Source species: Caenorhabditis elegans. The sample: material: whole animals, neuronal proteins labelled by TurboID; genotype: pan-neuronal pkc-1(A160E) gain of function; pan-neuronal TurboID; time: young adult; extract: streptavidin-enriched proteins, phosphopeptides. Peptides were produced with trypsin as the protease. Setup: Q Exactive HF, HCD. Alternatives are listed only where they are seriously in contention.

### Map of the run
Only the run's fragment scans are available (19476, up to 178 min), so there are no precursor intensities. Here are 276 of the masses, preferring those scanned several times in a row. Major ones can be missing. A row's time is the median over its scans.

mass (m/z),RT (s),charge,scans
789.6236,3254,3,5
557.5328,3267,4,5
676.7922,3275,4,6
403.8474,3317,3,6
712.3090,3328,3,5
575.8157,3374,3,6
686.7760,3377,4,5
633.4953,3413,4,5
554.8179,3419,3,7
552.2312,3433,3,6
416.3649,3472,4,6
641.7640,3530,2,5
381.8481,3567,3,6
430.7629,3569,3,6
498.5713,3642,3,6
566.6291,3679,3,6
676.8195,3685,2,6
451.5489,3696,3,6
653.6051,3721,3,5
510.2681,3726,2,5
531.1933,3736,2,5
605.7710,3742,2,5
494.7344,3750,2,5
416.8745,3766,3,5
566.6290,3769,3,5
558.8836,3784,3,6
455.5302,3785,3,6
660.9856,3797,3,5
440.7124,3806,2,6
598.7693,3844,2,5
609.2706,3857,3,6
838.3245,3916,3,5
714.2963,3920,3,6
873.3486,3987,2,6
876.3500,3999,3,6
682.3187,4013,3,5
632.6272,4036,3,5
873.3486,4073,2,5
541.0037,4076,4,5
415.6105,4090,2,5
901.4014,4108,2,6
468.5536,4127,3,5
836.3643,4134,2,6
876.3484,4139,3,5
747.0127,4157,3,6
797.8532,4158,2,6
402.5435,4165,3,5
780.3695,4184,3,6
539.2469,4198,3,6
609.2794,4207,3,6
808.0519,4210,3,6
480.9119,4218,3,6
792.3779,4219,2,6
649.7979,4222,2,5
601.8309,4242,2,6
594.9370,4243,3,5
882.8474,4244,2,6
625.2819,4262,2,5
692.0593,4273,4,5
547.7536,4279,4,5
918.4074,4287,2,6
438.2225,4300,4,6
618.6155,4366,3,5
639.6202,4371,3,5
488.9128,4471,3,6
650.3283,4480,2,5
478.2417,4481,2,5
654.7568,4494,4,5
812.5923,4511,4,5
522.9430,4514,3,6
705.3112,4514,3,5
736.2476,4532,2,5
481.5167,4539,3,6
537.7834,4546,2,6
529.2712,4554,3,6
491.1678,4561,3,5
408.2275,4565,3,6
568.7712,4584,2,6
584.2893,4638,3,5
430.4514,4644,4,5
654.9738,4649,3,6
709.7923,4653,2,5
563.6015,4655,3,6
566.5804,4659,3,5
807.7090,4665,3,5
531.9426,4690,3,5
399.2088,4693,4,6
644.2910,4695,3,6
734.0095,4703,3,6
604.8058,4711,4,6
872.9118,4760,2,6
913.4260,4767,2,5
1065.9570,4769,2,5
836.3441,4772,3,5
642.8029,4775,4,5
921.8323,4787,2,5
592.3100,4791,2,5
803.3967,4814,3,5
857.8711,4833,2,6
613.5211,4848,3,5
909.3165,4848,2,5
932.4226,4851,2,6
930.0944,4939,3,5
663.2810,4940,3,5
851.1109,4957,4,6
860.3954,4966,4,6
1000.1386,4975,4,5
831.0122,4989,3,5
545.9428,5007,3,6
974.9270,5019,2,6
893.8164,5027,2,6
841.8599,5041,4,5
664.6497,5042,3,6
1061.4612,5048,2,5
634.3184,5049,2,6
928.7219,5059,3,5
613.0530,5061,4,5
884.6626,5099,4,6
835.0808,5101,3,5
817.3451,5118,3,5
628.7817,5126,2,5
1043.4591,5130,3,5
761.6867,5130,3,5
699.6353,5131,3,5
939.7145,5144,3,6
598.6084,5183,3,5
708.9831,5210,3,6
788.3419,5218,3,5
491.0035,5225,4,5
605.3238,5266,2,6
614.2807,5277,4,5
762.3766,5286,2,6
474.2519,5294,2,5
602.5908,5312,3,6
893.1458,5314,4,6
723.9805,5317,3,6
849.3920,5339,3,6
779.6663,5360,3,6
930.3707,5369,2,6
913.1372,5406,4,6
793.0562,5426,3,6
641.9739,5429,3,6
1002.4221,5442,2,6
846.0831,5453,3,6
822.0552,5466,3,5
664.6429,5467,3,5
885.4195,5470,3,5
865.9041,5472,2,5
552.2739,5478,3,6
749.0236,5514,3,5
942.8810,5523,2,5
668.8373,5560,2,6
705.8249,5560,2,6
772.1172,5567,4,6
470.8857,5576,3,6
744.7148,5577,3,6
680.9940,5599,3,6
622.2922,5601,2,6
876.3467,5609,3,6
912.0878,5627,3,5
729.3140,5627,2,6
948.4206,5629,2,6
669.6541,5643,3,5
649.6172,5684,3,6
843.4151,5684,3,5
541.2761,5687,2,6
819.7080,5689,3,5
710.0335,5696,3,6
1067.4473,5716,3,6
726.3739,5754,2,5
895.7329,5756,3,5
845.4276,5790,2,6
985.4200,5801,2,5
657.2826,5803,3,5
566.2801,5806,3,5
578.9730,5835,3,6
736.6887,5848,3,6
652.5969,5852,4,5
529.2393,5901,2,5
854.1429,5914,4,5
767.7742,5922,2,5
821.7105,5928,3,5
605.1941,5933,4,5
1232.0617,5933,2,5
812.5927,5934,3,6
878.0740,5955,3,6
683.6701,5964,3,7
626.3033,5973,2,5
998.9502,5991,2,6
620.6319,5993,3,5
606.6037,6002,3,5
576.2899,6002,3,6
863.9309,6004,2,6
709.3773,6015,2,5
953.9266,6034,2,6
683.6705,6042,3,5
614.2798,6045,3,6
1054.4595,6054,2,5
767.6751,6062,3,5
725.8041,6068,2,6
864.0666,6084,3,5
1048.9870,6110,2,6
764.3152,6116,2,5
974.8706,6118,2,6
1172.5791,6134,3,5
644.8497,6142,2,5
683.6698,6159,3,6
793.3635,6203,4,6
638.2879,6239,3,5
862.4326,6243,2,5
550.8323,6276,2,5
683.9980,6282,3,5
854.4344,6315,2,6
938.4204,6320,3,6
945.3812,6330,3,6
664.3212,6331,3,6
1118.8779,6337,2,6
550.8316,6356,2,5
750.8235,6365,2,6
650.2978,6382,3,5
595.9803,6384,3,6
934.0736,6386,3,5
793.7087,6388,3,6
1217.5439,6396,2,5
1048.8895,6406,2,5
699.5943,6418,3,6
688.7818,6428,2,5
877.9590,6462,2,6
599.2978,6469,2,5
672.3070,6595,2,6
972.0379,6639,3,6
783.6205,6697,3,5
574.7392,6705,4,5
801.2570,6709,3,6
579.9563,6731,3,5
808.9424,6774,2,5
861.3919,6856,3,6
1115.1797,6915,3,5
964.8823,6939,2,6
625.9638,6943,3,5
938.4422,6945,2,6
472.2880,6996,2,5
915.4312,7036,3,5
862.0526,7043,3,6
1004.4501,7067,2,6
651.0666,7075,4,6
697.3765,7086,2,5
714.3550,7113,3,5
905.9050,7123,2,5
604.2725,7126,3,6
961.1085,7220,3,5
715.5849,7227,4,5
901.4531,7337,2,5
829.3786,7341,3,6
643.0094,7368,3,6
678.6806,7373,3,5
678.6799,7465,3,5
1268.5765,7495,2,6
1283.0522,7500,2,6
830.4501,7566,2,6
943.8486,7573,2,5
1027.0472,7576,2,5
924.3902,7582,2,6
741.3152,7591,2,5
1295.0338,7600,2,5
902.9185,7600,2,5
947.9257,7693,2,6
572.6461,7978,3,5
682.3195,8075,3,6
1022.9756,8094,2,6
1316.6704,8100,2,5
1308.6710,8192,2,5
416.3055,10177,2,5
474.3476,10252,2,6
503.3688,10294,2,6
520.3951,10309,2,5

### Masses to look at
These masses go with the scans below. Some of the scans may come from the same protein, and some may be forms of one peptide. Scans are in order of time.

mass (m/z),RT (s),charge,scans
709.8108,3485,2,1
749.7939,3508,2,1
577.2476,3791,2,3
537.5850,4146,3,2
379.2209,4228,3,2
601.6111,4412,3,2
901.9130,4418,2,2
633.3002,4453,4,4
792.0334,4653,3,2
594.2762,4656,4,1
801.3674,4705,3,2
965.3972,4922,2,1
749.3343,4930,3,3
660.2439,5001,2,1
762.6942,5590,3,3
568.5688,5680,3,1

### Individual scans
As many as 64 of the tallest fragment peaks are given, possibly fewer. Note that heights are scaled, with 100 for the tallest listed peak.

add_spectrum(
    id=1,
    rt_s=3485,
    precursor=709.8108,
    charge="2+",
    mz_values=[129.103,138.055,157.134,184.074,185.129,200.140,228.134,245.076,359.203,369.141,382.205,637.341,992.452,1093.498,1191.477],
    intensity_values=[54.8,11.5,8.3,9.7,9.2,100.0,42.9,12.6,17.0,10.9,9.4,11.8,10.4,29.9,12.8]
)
Labelled peaks: 359.20 is y3, 1191.48 is y11, 228.13 is b2, 992.45 is y10-H3PO4, 1093.50 is y11-H3PO4, 200.14 is a2
Putative peptide: NITTSSTTSS(ph)PSR (speculative, 25%); or NITTS(ph)STTSSPSR (speculative, 20%); or NITTSS(ph)TTSSPSR (speculative, 15%); or NITT(ph)SSTTSSPSR (speculative, 10%); or anything else (speculative, 30%)
The doubt is over which residue is modified.
Source protein: Intracellular phospholipase A2 (ipla-2, Q20500), if the peptide is right

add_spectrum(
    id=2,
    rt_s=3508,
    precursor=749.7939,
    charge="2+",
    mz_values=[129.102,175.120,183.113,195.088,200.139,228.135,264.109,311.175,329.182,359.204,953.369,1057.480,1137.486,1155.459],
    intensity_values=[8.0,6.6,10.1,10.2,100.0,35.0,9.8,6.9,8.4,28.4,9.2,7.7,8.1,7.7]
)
Labelled peaks: 175.12 is y1, 359.20 is y3, 228.14 is b2, 329.18 is b3, 311.18 is b3-H2O, 200.14 is a2
Putative peptide: NITTS(ph)STTSS(ph)PSR (speculative, 15%); or NITT(ph)SSTTSS(ph)PSR (speculative, 10%); or NITTSS(ph)TTSS(ph)PSR (speculative, 10%); or NITTSSTTS(ph)S(ph)PSR (speculative, 5%); or anything else (tentative, 60%)
The doubt is over which residue is modified.
Source protein: Intracellular phospholipase A2 (ipla-2, Q20500), if the peptide is right

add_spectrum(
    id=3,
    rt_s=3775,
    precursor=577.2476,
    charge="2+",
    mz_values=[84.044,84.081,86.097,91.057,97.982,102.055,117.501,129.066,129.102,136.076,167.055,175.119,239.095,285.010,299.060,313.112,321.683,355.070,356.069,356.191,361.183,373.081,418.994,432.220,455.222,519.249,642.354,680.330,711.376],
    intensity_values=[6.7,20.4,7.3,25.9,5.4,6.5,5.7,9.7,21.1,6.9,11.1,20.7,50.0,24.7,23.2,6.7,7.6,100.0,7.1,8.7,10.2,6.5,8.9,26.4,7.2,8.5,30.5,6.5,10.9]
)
Labelled peaks: 175.12 is y1, 361.18 is y3, 432.22 is y4, 642.35 is y6, 321.68 is y6(2+), 129.07 is b2, 711.38 is y7-H3PO4, 356.19 is y7-H3PO4(2+), 84.04 is imm. E-H2O, 86.10 is imm. L/I, 102.06 is imm. E
Putative peptide: AGSES(ph)PLAGER (firm, 98%)
Source protein: BRCA1-associated protein homolog 2 (brap-2, Q95QN6)

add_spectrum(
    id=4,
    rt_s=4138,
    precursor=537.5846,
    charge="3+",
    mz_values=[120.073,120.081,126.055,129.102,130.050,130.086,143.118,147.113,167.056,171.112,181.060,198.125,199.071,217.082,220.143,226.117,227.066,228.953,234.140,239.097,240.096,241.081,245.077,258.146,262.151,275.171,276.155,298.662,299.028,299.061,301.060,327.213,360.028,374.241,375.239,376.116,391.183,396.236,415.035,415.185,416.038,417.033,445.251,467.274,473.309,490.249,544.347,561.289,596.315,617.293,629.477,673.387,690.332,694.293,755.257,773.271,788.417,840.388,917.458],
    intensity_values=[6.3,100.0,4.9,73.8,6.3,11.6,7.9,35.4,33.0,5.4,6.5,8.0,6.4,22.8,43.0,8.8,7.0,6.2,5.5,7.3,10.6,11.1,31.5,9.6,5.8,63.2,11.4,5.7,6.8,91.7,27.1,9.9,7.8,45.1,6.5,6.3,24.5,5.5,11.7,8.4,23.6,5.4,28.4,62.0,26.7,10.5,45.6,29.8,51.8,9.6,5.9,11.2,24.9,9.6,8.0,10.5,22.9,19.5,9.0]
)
Labelled peaks: 147.11 is y1, 275.17 is y3, 374.24 is y4, 473.31 is y5, 544.35 is y6, 673.39 is y7, 788.42 is y8, 917.46 is y9, 327.21 is b3, 694.29 is b6, 129.10 is y1-H2O, 130.09 is y1-NH3, 258.15 is y3-NH3, 396.24 is b4-H3PO4, 239.10 is b4-NH3(2+), 467.27 is b5-H3PO4, 234.14 is b5-H3PO4(2+), 596.32 is b6-H3PO4, 298.66 is b6-H3PO4(2+), 840.39 is b8-H3PO4, 415.19 is int. DEAV
Putative peptide: RAVS(ph)AEEDEAVVGAK (firm, 99%)
Source protein: ARC105/Med15 mediator subunit C-terminal domain-containing protein (CELE_Y75B8A.8, Q9XW73)

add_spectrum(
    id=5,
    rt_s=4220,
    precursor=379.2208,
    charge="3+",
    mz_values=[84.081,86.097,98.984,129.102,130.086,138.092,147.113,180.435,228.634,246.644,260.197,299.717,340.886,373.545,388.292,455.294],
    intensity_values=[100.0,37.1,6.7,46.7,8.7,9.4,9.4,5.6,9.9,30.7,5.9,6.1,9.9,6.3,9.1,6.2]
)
Labelled peaks: 147.11 is y1, 260.20 is y2, 388.29 is y3, 299.72 is y5(2+), 129.10 is y1-H2O, 130.09 is y1-NH3, 455.29 is y8-H3PO4(2+), 373.55 is parent-NH3(3+), 84.08 is imm. K-NH3, 86.10 is imm. L/I
Putative peptide: KLES(ph)PIKLK (firm, 99%)
Source protein: GTP binding protein (ras-1, G5EBK8)

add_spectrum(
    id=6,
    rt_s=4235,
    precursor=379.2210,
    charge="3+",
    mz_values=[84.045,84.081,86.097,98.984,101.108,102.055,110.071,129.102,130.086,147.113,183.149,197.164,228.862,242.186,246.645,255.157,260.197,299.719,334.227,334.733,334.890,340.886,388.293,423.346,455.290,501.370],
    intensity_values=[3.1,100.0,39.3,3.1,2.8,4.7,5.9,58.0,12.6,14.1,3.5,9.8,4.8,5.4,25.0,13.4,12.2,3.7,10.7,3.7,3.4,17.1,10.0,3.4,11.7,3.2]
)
Same precursor as scan 5 and at about the same time. Recurring here: scan 5's y1, y2, y3 and y5(2+).
Labelled peaks: 147.11 is y1, 260.20 is y2, 388.29 is y3, 501.37 is y4, 299.72 is y5(2+), 242.19 is b2, 129.10 is y1-H2O, 130.09 is y1-NH3, 334.23 is y6-H3PO4(2+), 455.29 is y8-H3PO4(2+), 101.11 is a1, 84.05 is imm. E-H2O, 84.08 is imm. K-NH3, 86.10 is imm. L/I, 102.06 is imm. E
Putative peptide: KLES(ph)PIKLK (firm, 99%)
Source protein: GTP binding protein (ras-1, G5EBK8)

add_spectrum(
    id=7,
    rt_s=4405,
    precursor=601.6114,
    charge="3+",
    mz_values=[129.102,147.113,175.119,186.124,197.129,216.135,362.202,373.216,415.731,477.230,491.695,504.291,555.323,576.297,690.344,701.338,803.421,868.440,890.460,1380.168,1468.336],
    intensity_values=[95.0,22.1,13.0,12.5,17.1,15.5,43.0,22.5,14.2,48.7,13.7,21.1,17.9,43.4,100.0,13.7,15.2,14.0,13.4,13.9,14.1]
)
Labelled peaks: 147.11 is y1, 362.20 is y4, 477.23 is y5, 576.30 is y6, 690.34 is y7, 803.42 is y8, 890.46 is y9, 216.14 is b2, 129.10 is y1-H2O, 701.34 is b7-H3PO4, 491.70 is b9-H2O(2+)
Putative peptide: SKSSES(ph)INSLNVDGSAK (speculative, 35%); or SKSS(ph)ESINSLNVDGSAK (speculative, 30%); or SKS(ph)SESINSLNVDGSAK (speculative, 30%)
The doubt is over which residue is modified.
Source protein: Phosphatidylinositol-3,5-bisphosphate 3-phosphatase MTMR3 (mtm-3, Q22712)

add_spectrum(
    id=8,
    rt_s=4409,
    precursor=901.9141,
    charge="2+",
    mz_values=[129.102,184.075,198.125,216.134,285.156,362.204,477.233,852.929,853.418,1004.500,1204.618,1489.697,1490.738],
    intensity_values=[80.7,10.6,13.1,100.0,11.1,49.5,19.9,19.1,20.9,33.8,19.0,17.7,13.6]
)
Labelled peaks: 362.20 is y4, 477.23 is y5, 1004.50 is y10, 1204.62 is y12, 216.13 is b2, 129.10 is y1-H2O, 198.13 is b2-H2O, 285.16 is b3-H3PO4, 852.93 is parent-H3PO4(2+)
Putative peptide: SKS(ph)SESINSLNVDGSAK (fair, 70%); or SKSS(ph)ESINSLNVDGSAK (speculative, 15%); or anything else (speculative, 15%)
The doubt is over which residue is modified.
Source protein: Phosphatidylinositol-3,5-bisphosphate 3-phosphatase MTMR3 (mtm-3, Q22712)

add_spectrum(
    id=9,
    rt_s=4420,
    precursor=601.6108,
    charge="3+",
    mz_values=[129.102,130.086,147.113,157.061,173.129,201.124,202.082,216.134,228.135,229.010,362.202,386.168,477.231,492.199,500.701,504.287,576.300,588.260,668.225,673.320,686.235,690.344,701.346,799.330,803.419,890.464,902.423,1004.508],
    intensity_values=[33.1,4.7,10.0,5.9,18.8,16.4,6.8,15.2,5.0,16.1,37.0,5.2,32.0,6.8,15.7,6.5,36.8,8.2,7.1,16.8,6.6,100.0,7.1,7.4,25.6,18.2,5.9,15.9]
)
Labelled peaks: 147.11 is y1, 362.20 is y4, 477.23 is y5, 576.30 is y6, 690.34 is y7, 803.42 is y8, 890.46 is y9, 1004.51 is y10, 216.13 is b2, 686.24 is b6, 799.33 is b7, 500.70 is b9(2+), 129.10 is y1-H2O, 130.09 is y1-NH3, 201.12 is y2-NH3, 673.32 is y7-NH3, 588.26 is b6-H3PO4, 668.23 is b6-H2O, 701.35 is b7-H3PO4, 902.42 is b9-H3PO4, 492.20 is b9-NH3(2+), 202.08 is int. NS, 228.14 is int. IN, 386.17 is int. NVDG
Putative peptide: SKSS(ph)ESINSLNVDGSAK (tentative, 45%); or SKS(ph)SESINSLNVDGSAK (tentative, 45%); or SKSSES(ph)INSLNVDGSAK (speculative, 5%)
The doubt is over which residue is modified.
Source protein: Phosphatidylinositol-3,5-bisphosphate 3-phosphatase MTMR3 (mtm-3, Q22712)

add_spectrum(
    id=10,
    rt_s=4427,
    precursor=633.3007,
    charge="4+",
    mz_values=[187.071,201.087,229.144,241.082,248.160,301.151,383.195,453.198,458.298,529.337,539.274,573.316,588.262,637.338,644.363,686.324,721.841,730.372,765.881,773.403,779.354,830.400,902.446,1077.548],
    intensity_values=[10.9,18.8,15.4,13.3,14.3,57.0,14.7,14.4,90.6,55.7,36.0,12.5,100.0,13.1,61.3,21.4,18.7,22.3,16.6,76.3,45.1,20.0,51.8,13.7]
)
Labelled peaks: 248.16 is y2, 458.30 is y4, 529.34 is y5, 644.36 is y6, 773.40 is y7, 902.45 is y8, 588.26 is b10(2+), 686.32 is b12(2+), 721.84 is b13(2+), 779.35 is b14(2+), 1077.55 is b10-H3PO4, 539.27 is b10-H3PO4(2+), 637.34 is b12-H3PO4(2+), 730.37 is b14-H3PO4(2+), 765.88 is b15-H3PO4(2+), 830.40 is b16-H3PO4(2+), 187.07 is int. AD, 201.09 is int. EA, 383.20 is int. PVAD
Putative peptide: KRVSS(ph)AHEEAPVADAEEDAPLTK (tentative, 45%); or KRVS(ph)SAHEEAPVADAEEDAPLTK (tentative, 45%)
The doubt is over which residue is modified.
Source protein: Uncharacterized protein T28D9.1 (T28D9.1, Q10020)

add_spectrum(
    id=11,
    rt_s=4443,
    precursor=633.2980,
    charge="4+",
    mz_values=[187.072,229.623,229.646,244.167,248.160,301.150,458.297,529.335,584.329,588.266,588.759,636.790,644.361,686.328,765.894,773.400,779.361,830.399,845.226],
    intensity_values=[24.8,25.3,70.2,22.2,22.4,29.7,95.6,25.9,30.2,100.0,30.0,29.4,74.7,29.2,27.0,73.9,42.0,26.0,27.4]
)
Labelled peaks: 248.16 is y2, 458.30 is y4, 529.34 is y5, 644.36 is y6, 773.40 is y7, 588.27 is b10(2+), 636.79 is b11(2+), 686.33 is b12(2+), 779.36 is b14(2+), 765.89 is b15-H3PO4(2+), 830.40 is b16-H3PO4(2+), 187.07 is int. AD
Putative peptide: KRVSS(ph)AHEEAPVADAEEDAPLTK (tentative, 45%); or KRVS(ph)SAHEEAPVADAEEDAPLTK (tentative, 45%)
The doubt is over which residue is modified.
Source protein: Uncharacterized protein T28D9.1 (T28D9.1, Q10020)

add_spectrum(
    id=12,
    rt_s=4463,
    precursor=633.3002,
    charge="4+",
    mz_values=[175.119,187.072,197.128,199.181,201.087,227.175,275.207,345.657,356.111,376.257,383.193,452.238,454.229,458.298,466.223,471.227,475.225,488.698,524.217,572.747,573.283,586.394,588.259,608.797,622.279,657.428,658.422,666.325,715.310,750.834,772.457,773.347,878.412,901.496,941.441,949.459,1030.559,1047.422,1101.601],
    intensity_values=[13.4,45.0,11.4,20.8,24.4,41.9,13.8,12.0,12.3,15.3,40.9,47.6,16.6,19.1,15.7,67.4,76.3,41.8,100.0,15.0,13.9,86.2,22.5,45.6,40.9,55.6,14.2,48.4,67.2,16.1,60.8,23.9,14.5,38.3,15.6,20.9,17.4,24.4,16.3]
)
Labelled peaks: 275.21 is y2, 376.26 is y3, 586.39 is y5, 657.43 is y6, 772.46 is y7, 901.50 is y8, 1030.56 is y9, 608.80 is y11(2+), 488.70 is b8(2+), 1047.42 is b9, 524.22 is b9(2+), 572.75 is b10(2+), 622.28 is b11(2+), 715.31 is b13(2+), 750.83 is b14(2+), 878.41 is b8-H3PO4, 949.46 is b9-H3PO4, 475.23 is b9-H3PO4(2+), 573.28 is b11-H3PO4(2+), 666.33 is b13-H3PO4(2+), 187.07 is int. AD, 197.13 is int. PV, 201.09 is int. EA, 383.19 is int. PVAD, 454.23 is int. PVADA
Putative peptide: RVSS(ph)AHEEAPVADAEEDAPLTKK (tentative, 55%); or RVS(ph)SAHEEAPVADAEEDAPLTKK (tentative, 45%)
The doubt is over which residue is modified.
Source protein: Uncharacterized protein T28D9.1 (T28D9.1, Q10020)

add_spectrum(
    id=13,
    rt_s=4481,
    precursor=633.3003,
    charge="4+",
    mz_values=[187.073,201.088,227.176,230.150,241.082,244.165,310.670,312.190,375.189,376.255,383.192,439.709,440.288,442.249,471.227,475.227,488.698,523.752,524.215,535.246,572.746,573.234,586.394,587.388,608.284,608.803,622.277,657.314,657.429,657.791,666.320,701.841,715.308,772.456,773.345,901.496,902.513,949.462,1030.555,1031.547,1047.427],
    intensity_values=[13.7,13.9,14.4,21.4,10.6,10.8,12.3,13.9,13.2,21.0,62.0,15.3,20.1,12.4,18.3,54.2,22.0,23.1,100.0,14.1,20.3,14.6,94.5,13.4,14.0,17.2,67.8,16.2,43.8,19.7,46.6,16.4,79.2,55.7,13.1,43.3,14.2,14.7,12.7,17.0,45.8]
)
Labelled peaks: 376.26 is y3, 586.39 is y5, 657.43 is y6, 772.46 is y7, 901.50 is y8, 1030.56 is y9, 608.80 is y11(2+), 488.70 is b8(2+), 1047.43 is b9, 524.22 is b9(2+), 572.75 is b10(2+), 622.28 is b11(2+), 657.79 is b12(2+), 715.31 is b13(2+), 442.25 is y8-H2O(2+), 310.67 is b6-H3PO4(2+), 375.19 is b7-H3PO4(2+), 439.71 is b8-H3PO4(2+), 949.46 is b9-H3PO4, 475.23 is b9-H3PO4(2+), 523.75 is b10-H3PO4(2+), 666.32 is b13-H3PO4(2+), 701.84 is b14-H3PO4(2+), 187.07 is int. AD, 201.09 is int. EA, 230.15 is int. TK, 312.19 is int. PLT, 383.19 is int. PVAD, 440.29 is int. PLTK
Putative peptide: RVSS(ph)AHEEAPVADAEEDAPLTKK (tentative, 50%); or RVS(ph)SAHEEAPVADAEEDAPLTKK (tentative, 45%)
The doubt is over which residue is modified.
Source protein: Uncharacterized protein T28D9.1 (T28D9.1, Q10020)

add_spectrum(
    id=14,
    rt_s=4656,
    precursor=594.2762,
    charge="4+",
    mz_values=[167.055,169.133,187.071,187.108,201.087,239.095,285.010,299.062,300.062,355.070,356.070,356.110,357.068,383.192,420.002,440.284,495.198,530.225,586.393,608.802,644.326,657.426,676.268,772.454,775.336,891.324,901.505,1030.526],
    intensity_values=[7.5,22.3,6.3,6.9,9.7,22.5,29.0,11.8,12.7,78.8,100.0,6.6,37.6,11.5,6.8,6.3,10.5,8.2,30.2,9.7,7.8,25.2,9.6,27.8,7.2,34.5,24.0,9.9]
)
Labelled peaks: 586.39 is y5, 657.43 is y6, 772.45 is y7, 901.51 is y8, 608.80 is y11(2+), 644.33 is y12(2+), 187.11 is b2, 891.32 is b8, 383.19 is int. PVAD, 440.28 is int. PLTK
Putative peptide: VSS(ph)AHEEAPVADAEEDAPLTKK (fair, 75%); or VS(ph)SAHEEAPVADAEEDAPLTKK (speculative, 15%)
The doubt is over which residue is modified.
Source protein: Uncharacterized protein T28D9.1 (T28D9.1, Q10020)

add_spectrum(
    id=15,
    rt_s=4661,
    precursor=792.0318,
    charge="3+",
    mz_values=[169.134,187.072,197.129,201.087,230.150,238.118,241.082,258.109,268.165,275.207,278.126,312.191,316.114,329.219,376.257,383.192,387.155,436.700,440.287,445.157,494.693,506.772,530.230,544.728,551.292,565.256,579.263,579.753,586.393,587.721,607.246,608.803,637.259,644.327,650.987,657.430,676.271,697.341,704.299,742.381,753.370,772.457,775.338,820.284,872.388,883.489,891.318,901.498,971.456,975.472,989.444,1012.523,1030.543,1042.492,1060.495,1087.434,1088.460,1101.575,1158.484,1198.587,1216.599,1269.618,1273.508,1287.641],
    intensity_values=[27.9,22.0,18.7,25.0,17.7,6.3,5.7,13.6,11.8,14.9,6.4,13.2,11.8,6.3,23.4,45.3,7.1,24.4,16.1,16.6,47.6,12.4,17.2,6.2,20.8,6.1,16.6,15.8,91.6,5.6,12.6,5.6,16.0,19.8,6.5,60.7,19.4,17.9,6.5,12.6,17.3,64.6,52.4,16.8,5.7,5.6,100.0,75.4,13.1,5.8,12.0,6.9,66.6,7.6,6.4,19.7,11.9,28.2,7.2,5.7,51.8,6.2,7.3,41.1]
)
Labelled peaks: 275.21 is y2, 376.26 is y3, 586.39 is y5, 657.43 is y6, 329.22 is y6(2+), 772.46 is y7, 901.50 is y8, 1030.54 is y9, 1101.58 is y10, 551.29 is y10(2+), 1216.60 is y11, 608.80 is y11(2+), 1287.64 is y12, 644.33 is y12(2+), 742.38 is y14(2+), 975.47 is y18(2+), 820.28 is b7, 891.32 is b8, 494.69 is b9(2+), 1087.43 is b10, 1158.48 is b11, 579.75 is b11(2+), 1273.51 is b12, 637.26 is b12(2+), 883.49 is y8-H2O, 1012.52 is y9-H2O, 506.77 is y9-H2O(2+), 1198.59 is y11-H2O, 1269.62 is y12-H2O, 1060.50 is b11-H3PO4, 169.13 is int. PV-CO, 187.07 is int. AD, 197.13 is int. PV, 201.09 is int. EA, 230.15 is int. TK, 258.11 is int. ADA, 268.17 is int. APV, 312.19 is int. PLT, 316.11 is int. DAE, 383.19 is int. PVAD, 440.29 is int. PLTK, 445.16 is int. DAEE
Putative peptide: VS(ph)SAHEEAPVADAEEDAPLTKK (fair, 70%); or VSS(ph)AHEEAPVADAEEDAPLTKK (speculative, 25%)
The doubt is over which residue is modified.
Source protein: Uncharacterized protein T28D9.1 (T28D9.1, Q10020)

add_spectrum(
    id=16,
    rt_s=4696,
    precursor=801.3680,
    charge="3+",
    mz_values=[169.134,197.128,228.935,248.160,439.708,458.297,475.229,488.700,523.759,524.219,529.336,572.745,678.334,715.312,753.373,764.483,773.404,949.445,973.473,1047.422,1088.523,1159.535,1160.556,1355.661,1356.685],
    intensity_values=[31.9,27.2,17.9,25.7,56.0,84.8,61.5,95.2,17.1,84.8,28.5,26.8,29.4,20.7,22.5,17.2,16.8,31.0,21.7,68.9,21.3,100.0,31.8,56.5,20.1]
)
Labelled peaks: 248.16 is y2, 458.30 is y4, 529.34 is y5, 773.40 is y7, 973.47 is y9, 1088.52 is y10, 1159.54 is y11, 1355.66 is y13, 678.33 is y13(2+), 488.70 is b8(2+), 1047.42 is b9, 524.22 is b9(2+), 572.75 is b10(2+), 715.31 is b13(2+), 439.71 is b8-H3PO4(2+), 949.45 is b9-H3PO4, 475.23 is b9-H3PO4(2+), 523.76 is b10-H3PO4(2+), 169.13 is int. PV-CO, 197.13 is int. PV
Putative peptide: RVSS(ph)AHEEAPVADAEEDAPLTK (tentative, 45%); or RVS(ph)SAHEEAPVADAEEDAPLTK (tentative, 40%)
The doubt is over which residue is modified.
Source protein: Uncharacterized protein T28D9.1 (T28D9.1, Q10020)

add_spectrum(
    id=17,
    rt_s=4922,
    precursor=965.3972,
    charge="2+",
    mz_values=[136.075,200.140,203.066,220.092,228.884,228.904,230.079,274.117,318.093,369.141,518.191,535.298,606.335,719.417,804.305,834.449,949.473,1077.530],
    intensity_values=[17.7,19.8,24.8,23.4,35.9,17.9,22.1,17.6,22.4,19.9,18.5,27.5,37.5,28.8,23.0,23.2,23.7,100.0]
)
Labelled peaks: 220.09 is y2, 535.30 is b6, 606.34 is b7, 719.42 is b8, 834.45 is b9, 949.47 is b10, 1077.53 is b11, 203.07 is y2-NH3, 318.09 is y3-NH3, 230.08 is int. DN, 136.08 is imm. Y
Putative peptide: AAALAHAIDDQSS(ph)YTDNS (tentative, 50%); or AAALAHAIDDQS(ph)SYTDNS (speculative, 20%); or AAALAHAIDDQSSY(ph)TDNS (speculative, 10%); or AAALAHAIDDQSSYT(ph)DNS (speculative, 5%)
The doubt is over which residue is modified.
Source protein: Multidrug resistance-associated protein lethal(2)03659 (mrp-6, Q19625)

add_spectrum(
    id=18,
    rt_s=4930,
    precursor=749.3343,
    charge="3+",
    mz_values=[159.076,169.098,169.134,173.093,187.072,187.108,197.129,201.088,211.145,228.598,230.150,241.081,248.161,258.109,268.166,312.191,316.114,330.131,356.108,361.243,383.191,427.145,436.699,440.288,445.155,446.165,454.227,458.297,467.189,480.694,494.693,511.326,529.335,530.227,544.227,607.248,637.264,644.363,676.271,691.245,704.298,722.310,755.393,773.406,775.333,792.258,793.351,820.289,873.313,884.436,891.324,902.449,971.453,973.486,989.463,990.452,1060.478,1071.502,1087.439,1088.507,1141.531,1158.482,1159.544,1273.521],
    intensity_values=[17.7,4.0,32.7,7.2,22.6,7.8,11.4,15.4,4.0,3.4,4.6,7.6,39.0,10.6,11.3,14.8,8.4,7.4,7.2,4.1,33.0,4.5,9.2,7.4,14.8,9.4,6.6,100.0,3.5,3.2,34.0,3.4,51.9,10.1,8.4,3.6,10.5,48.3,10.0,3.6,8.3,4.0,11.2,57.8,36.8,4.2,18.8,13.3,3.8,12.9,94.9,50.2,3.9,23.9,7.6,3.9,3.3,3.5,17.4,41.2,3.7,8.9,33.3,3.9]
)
Labelled peaks: 248.16 is y2, 361.24 is y3, 458.30 is y4, 529.34 is y5, 644.36 is y6, 773.41 is y7, 902.45 is y8, 973.49 is y9, 1088.51 is y10, 1159.54 is y11, 187.11 is b2, 691.25 is b6, 820.29 is b7, 891.32 is b8, 446.17 is b8(2+), 494.69 is b9(2+), 1087.44 is b10, 544.23 is b10(2+), 1158.48 is b11, 1273.52 is b12, 637.26 is b12(2+), 230.15 is y2-H2O, 440.29 is y4-H2O, 511.33 is y5-H2O, 755.39 is y7-H2O, 884.44 is y8-H2O, 1141.53 is y11-H2O, 169.10 is b2-H2O, 722.31 is b7-H3PO4, 793.35 is b8-H3PO4, 873.31 is b8-H2O, 989.46 is b10-H3PO4, 159.08 is int. AD-CO, 169.13 is int. PV-CO, 173.09 is int. EA-CO, 187.07 is int. AD, 197.13 is int. PV, 201.09 is int. EA, 211.15 is int. PL, 258.11 is int. ADA, 268.17 is int. APV, 312.19 is int. PLT, 316.11 is int. DAE, 330.13 is int. EEA, 383.19 is int. PVAD, 445.16 is int. DAEE, 454.23 is int. PVADA, 467.19 is int. AHEE
Putative peptide: VSS(ph)AHEEAPVADAEEDAPLTK (fair, 80%); or VS(ph)SAHEEAPVADAEEDAPLTK (speculative, 15%)
The doubt is over which residue is modified.
Source protein: Uncharacterized protein T28D9.1 (T28D9.1, Q10020)

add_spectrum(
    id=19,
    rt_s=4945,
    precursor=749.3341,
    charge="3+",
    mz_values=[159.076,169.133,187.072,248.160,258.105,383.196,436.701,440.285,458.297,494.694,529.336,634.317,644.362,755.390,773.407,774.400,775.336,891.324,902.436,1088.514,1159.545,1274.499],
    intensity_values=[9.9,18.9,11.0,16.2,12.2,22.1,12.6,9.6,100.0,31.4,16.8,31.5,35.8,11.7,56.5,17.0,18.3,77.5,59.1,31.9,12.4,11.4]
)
Labelled peaks: 248.16 is y2, 458.30 is y4, 529.34 is y5, 644.36 is y6, 773.41 is y7, 902.44 is y8, 1088.51 is y10, 1159.55 is y11, 891.32 is b8, 494.69 is b9(2+), 440.29 is y4-H2O, 755.39 is y7-H2O, 159.08 is int. AD-CO, 187.07 is int. AD
Putative peptide: VSS(ph)AHEEAPVADAEEDAPLTK (tentative, 50%); or VS(ph)SAHEEAPVADAEEDAPLTK (tentative, 50%)
The doubt is over which residue is modified.
Source protein: Uncharacterized protein T28D9.1 (T28D9.1, Q10020)

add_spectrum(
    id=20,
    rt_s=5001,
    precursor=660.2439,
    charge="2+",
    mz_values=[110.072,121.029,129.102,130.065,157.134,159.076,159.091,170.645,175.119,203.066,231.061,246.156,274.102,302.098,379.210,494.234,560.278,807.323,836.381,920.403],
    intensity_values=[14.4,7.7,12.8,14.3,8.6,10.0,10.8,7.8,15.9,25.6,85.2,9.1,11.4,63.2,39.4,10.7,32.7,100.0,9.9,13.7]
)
Labelled peaks: 175.12 is y1, 379.21 is y3, 494.23 is y4, 231.06 is b2, 302.10 is b3, 807.32 is y7-H3PO4, 920.40 is y8-H3PO4, 203.07 is a2, 274.10 is a3
Putative peptide: DDALDS(ph)EDFGR (firm, 99%)
Source protein: Spectrin alpha chain (spc-1, Q21408)

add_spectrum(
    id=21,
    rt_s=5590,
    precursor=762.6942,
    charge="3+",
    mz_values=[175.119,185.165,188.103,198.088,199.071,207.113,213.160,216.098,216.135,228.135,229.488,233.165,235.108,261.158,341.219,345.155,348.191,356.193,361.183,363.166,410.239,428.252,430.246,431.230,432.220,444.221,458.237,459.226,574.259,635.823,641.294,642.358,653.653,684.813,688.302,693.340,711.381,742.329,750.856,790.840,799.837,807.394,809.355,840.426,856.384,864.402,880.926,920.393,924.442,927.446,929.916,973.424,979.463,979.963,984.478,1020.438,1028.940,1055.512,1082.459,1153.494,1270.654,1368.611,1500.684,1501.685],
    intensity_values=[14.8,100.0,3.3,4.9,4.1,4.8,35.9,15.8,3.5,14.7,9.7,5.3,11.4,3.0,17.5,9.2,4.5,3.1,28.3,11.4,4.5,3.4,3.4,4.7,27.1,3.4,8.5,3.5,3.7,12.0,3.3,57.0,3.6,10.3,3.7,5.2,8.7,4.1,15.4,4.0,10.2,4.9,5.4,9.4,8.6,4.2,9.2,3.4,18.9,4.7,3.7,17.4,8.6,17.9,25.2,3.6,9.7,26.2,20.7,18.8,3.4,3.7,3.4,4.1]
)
Against scan 3, the neutral mass is about 1132.58 Da heavier. Shared peaks include scan 3's y1, y3, y4 and y6.
Labelled peaks: 175.12 is y1, 361.18 is y3, 432.22 is y4, 642.36 is y6, 809.36 is y7, 1082.46 is y10, 1153.49 is y11, 641.29 is y12(2+), 1368.61 is y13, 684.81 is y13(2+), 742.33 is y14(2+), 799.84 is y15(2+), 856.38 is y16(2+), 929.92 is y17(2+), 973.42 is y18(2+), 213.16 is b2, 341.22 is b3, 428.25 is b4, 711.38 is y7-H3PO4, 356.19 is y7-H3PO4(2+), 840.43 is y8-H3PO4, 920.39 is y8-H2O, 927.45 is y9-H3PO4, 984.48 is y10-H3PO4, 1055.51 is y11-H3PO4, 1270.65 is y13-H3PO4, 635.82 is y13-H3PO4(2+), 693.34 is y14-H3PO4(2+), 1500.68 is y15-H3PO4, 750.86 is y15-H3PO4(2+), 790.84 is y15-H2O(2+), 807.39 is y16-H3PO4(2+), 880.93 is y17-H3PO4(2+), 924.44 is y18-H3PO4(2+), 1028.94 is y19-NH3(2+), 410.24 is b4-H2O, 185.17 is a2, 188.10 is int. QS-CO, 198.09 is int. QS-H2O, 207.11 is int. SF-CO, 216.10 is int. QS, 216.14 is int. SK, 228.14 is int. VQ, 233.17 is int. FI-CO, 235.11 is int. SF, 261.16 is int. FI, 345.16 is int. QSF-H2O, 348.19 is int. SFI, 363.17 is int. QSF, 1501.69 is y15-H3PO4 13C
Putative peptide: IVQSFIDDSKAGSES(ph)PLAGER (firm, 99%)
Source protein: BRCA1-associated protein homolog 2 (brap-2, Q95QN6)

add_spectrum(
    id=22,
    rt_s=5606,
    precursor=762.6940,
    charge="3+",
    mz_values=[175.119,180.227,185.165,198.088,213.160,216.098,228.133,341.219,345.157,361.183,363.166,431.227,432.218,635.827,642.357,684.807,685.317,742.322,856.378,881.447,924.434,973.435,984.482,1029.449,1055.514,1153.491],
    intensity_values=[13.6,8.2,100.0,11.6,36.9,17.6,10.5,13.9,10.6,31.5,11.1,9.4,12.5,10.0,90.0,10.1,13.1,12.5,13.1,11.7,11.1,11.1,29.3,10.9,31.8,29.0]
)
Same precursor as scan 21 and at about the same time. The peaks in common include scan 21's y3, y4, y6, y11, y13(2+), y14(2+), y16(2+) and y18(2+).
Labelled peaks: 175.12 is y1, 361.18 is y3, 432.22 is y4, 642.36 is y6, 1153.49 is y11, 684.81 is y13(2+), 742.32 is y14(2+), 856.38 is y16(2+), 973.44 is y18(2+), 213.16 is b2, 341.22 is b3, 984.48 is y10-H3PO4, 1055.51 is y11-H3PO4, 635.83 is y13-H3PO4(2+), 924.43 is y18-H3PO4(2+), 185.17 is a2, 198.09 is int. QS-H2O, 216.10 is int. QS, 228.13 is int. VQ, 345.16 is int. QSF-H2O, 363.17 is int. QSF
Putative peptide: IVQSFIDDSKAGSES(ph)PLAGER (good, 85%); or IVQSFIDDSKAGS(ph)ESPLAGER (speculative, 15%)
The doubt is over which residue is modified.
Source protein: BRCA1-associated protein homolog 2 (brap-2, Q95QN6)

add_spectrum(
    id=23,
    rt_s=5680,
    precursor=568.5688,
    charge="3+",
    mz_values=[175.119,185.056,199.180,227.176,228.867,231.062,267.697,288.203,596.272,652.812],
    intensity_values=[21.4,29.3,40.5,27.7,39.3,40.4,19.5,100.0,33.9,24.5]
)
Labelled peaks: 175.12 is y1, 288.20 is y2, 231.06 is b2, 596.27 is y10-H3PO4(2+), 652.81 is y11-H3PO4(2+)
Putative peptide: DDALDS(ph)EDFGRDLR (good, 90%)
Source protein: Spectrin alpha chain (spc-1, Q21408)

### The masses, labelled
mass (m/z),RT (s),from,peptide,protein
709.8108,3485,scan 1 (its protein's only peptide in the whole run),NITTSSTTSS(ph)PSR (only a guess),"ipla-2, if the peptide is right (rests on one peptide)"
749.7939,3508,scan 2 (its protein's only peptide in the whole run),NITTS(ph)STTSS(ph)PSR (only a guess),"ipla-2, if the peptide is right (rests on one peptide)"
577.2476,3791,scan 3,AGSES(ph)PLAGER,brap-2
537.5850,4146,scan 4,RAVS(ph)AEEDEAVVGAK,ARC105/Med15 mediator subunit C-terminal domain-containing protein (Q9XW73)
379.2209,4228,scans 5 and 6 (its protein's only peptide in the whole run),KLES(ph)PIKLK,ras-1 (rests on one peptide)
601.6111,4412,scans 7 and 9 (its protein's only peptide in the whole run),SKSS(ph)ESINSLNVDGSAK (site uncertain),mtm-3 (rests on one peptide)
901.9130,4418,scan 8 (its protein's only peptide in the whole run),SKS(ph)SESINSLNVDGSAK (site uncertain),mtm-3 (rests on one peptide)
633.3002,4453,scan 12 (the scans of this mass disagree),RVSS(ph)AHEEAPVADAEEDAPLTKK (site uncertain),T28D9.1
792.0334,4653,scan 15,VS(ph)SAHEEAPVADAEEDAPLTKK (site uncertain),T28D9.1
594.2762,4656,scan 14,VSS(ph)AHEEAPVADAEEDAPLTKK (site uncertain),T28D9.1
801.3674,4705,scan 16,RVSS(ph)AHEEAPVADAEEDAPLTK (site uncertain),T28D9.1
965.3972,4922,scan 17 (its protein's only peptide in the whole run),AAALAHAIDDQSS(ph)YTDNS (site uncertain),mrp-6 (rests on one peptide)
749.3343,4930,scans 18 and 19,VSS(ph)AHEEAPVADAEEDAPLTK (site uncertain),T28D9.1
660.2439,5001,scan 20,DDALDS(ph)EDFGR,spc-1
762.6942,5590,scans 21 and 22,IVQSFIDDSKAGSES(ph)PLAGER,brap-2
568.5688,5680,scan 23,DDALDS(ph)EDFGRDLR,spc-1

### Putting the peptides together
- Scans 3, 21 and 22: 2 peptides of BRCA1-associated protein homolog 2 (brap-2, Q95QN6). These scans cover residues 20-40 of its 590 residues.
- Scans 10, 11, 12, 13, 14, 15, 16, 18 and 19: 5 peptides of Uncharacterized protein T28D9.1 (T28D9.1, Q10020). These scans cover residues 85-108 of its 129 residues.
- Scans 20 and 23: 2 peptides of Spectrin alpha chain (spc-1, Q21408). These scans cover residues 1217-1230 of its 2432 residues.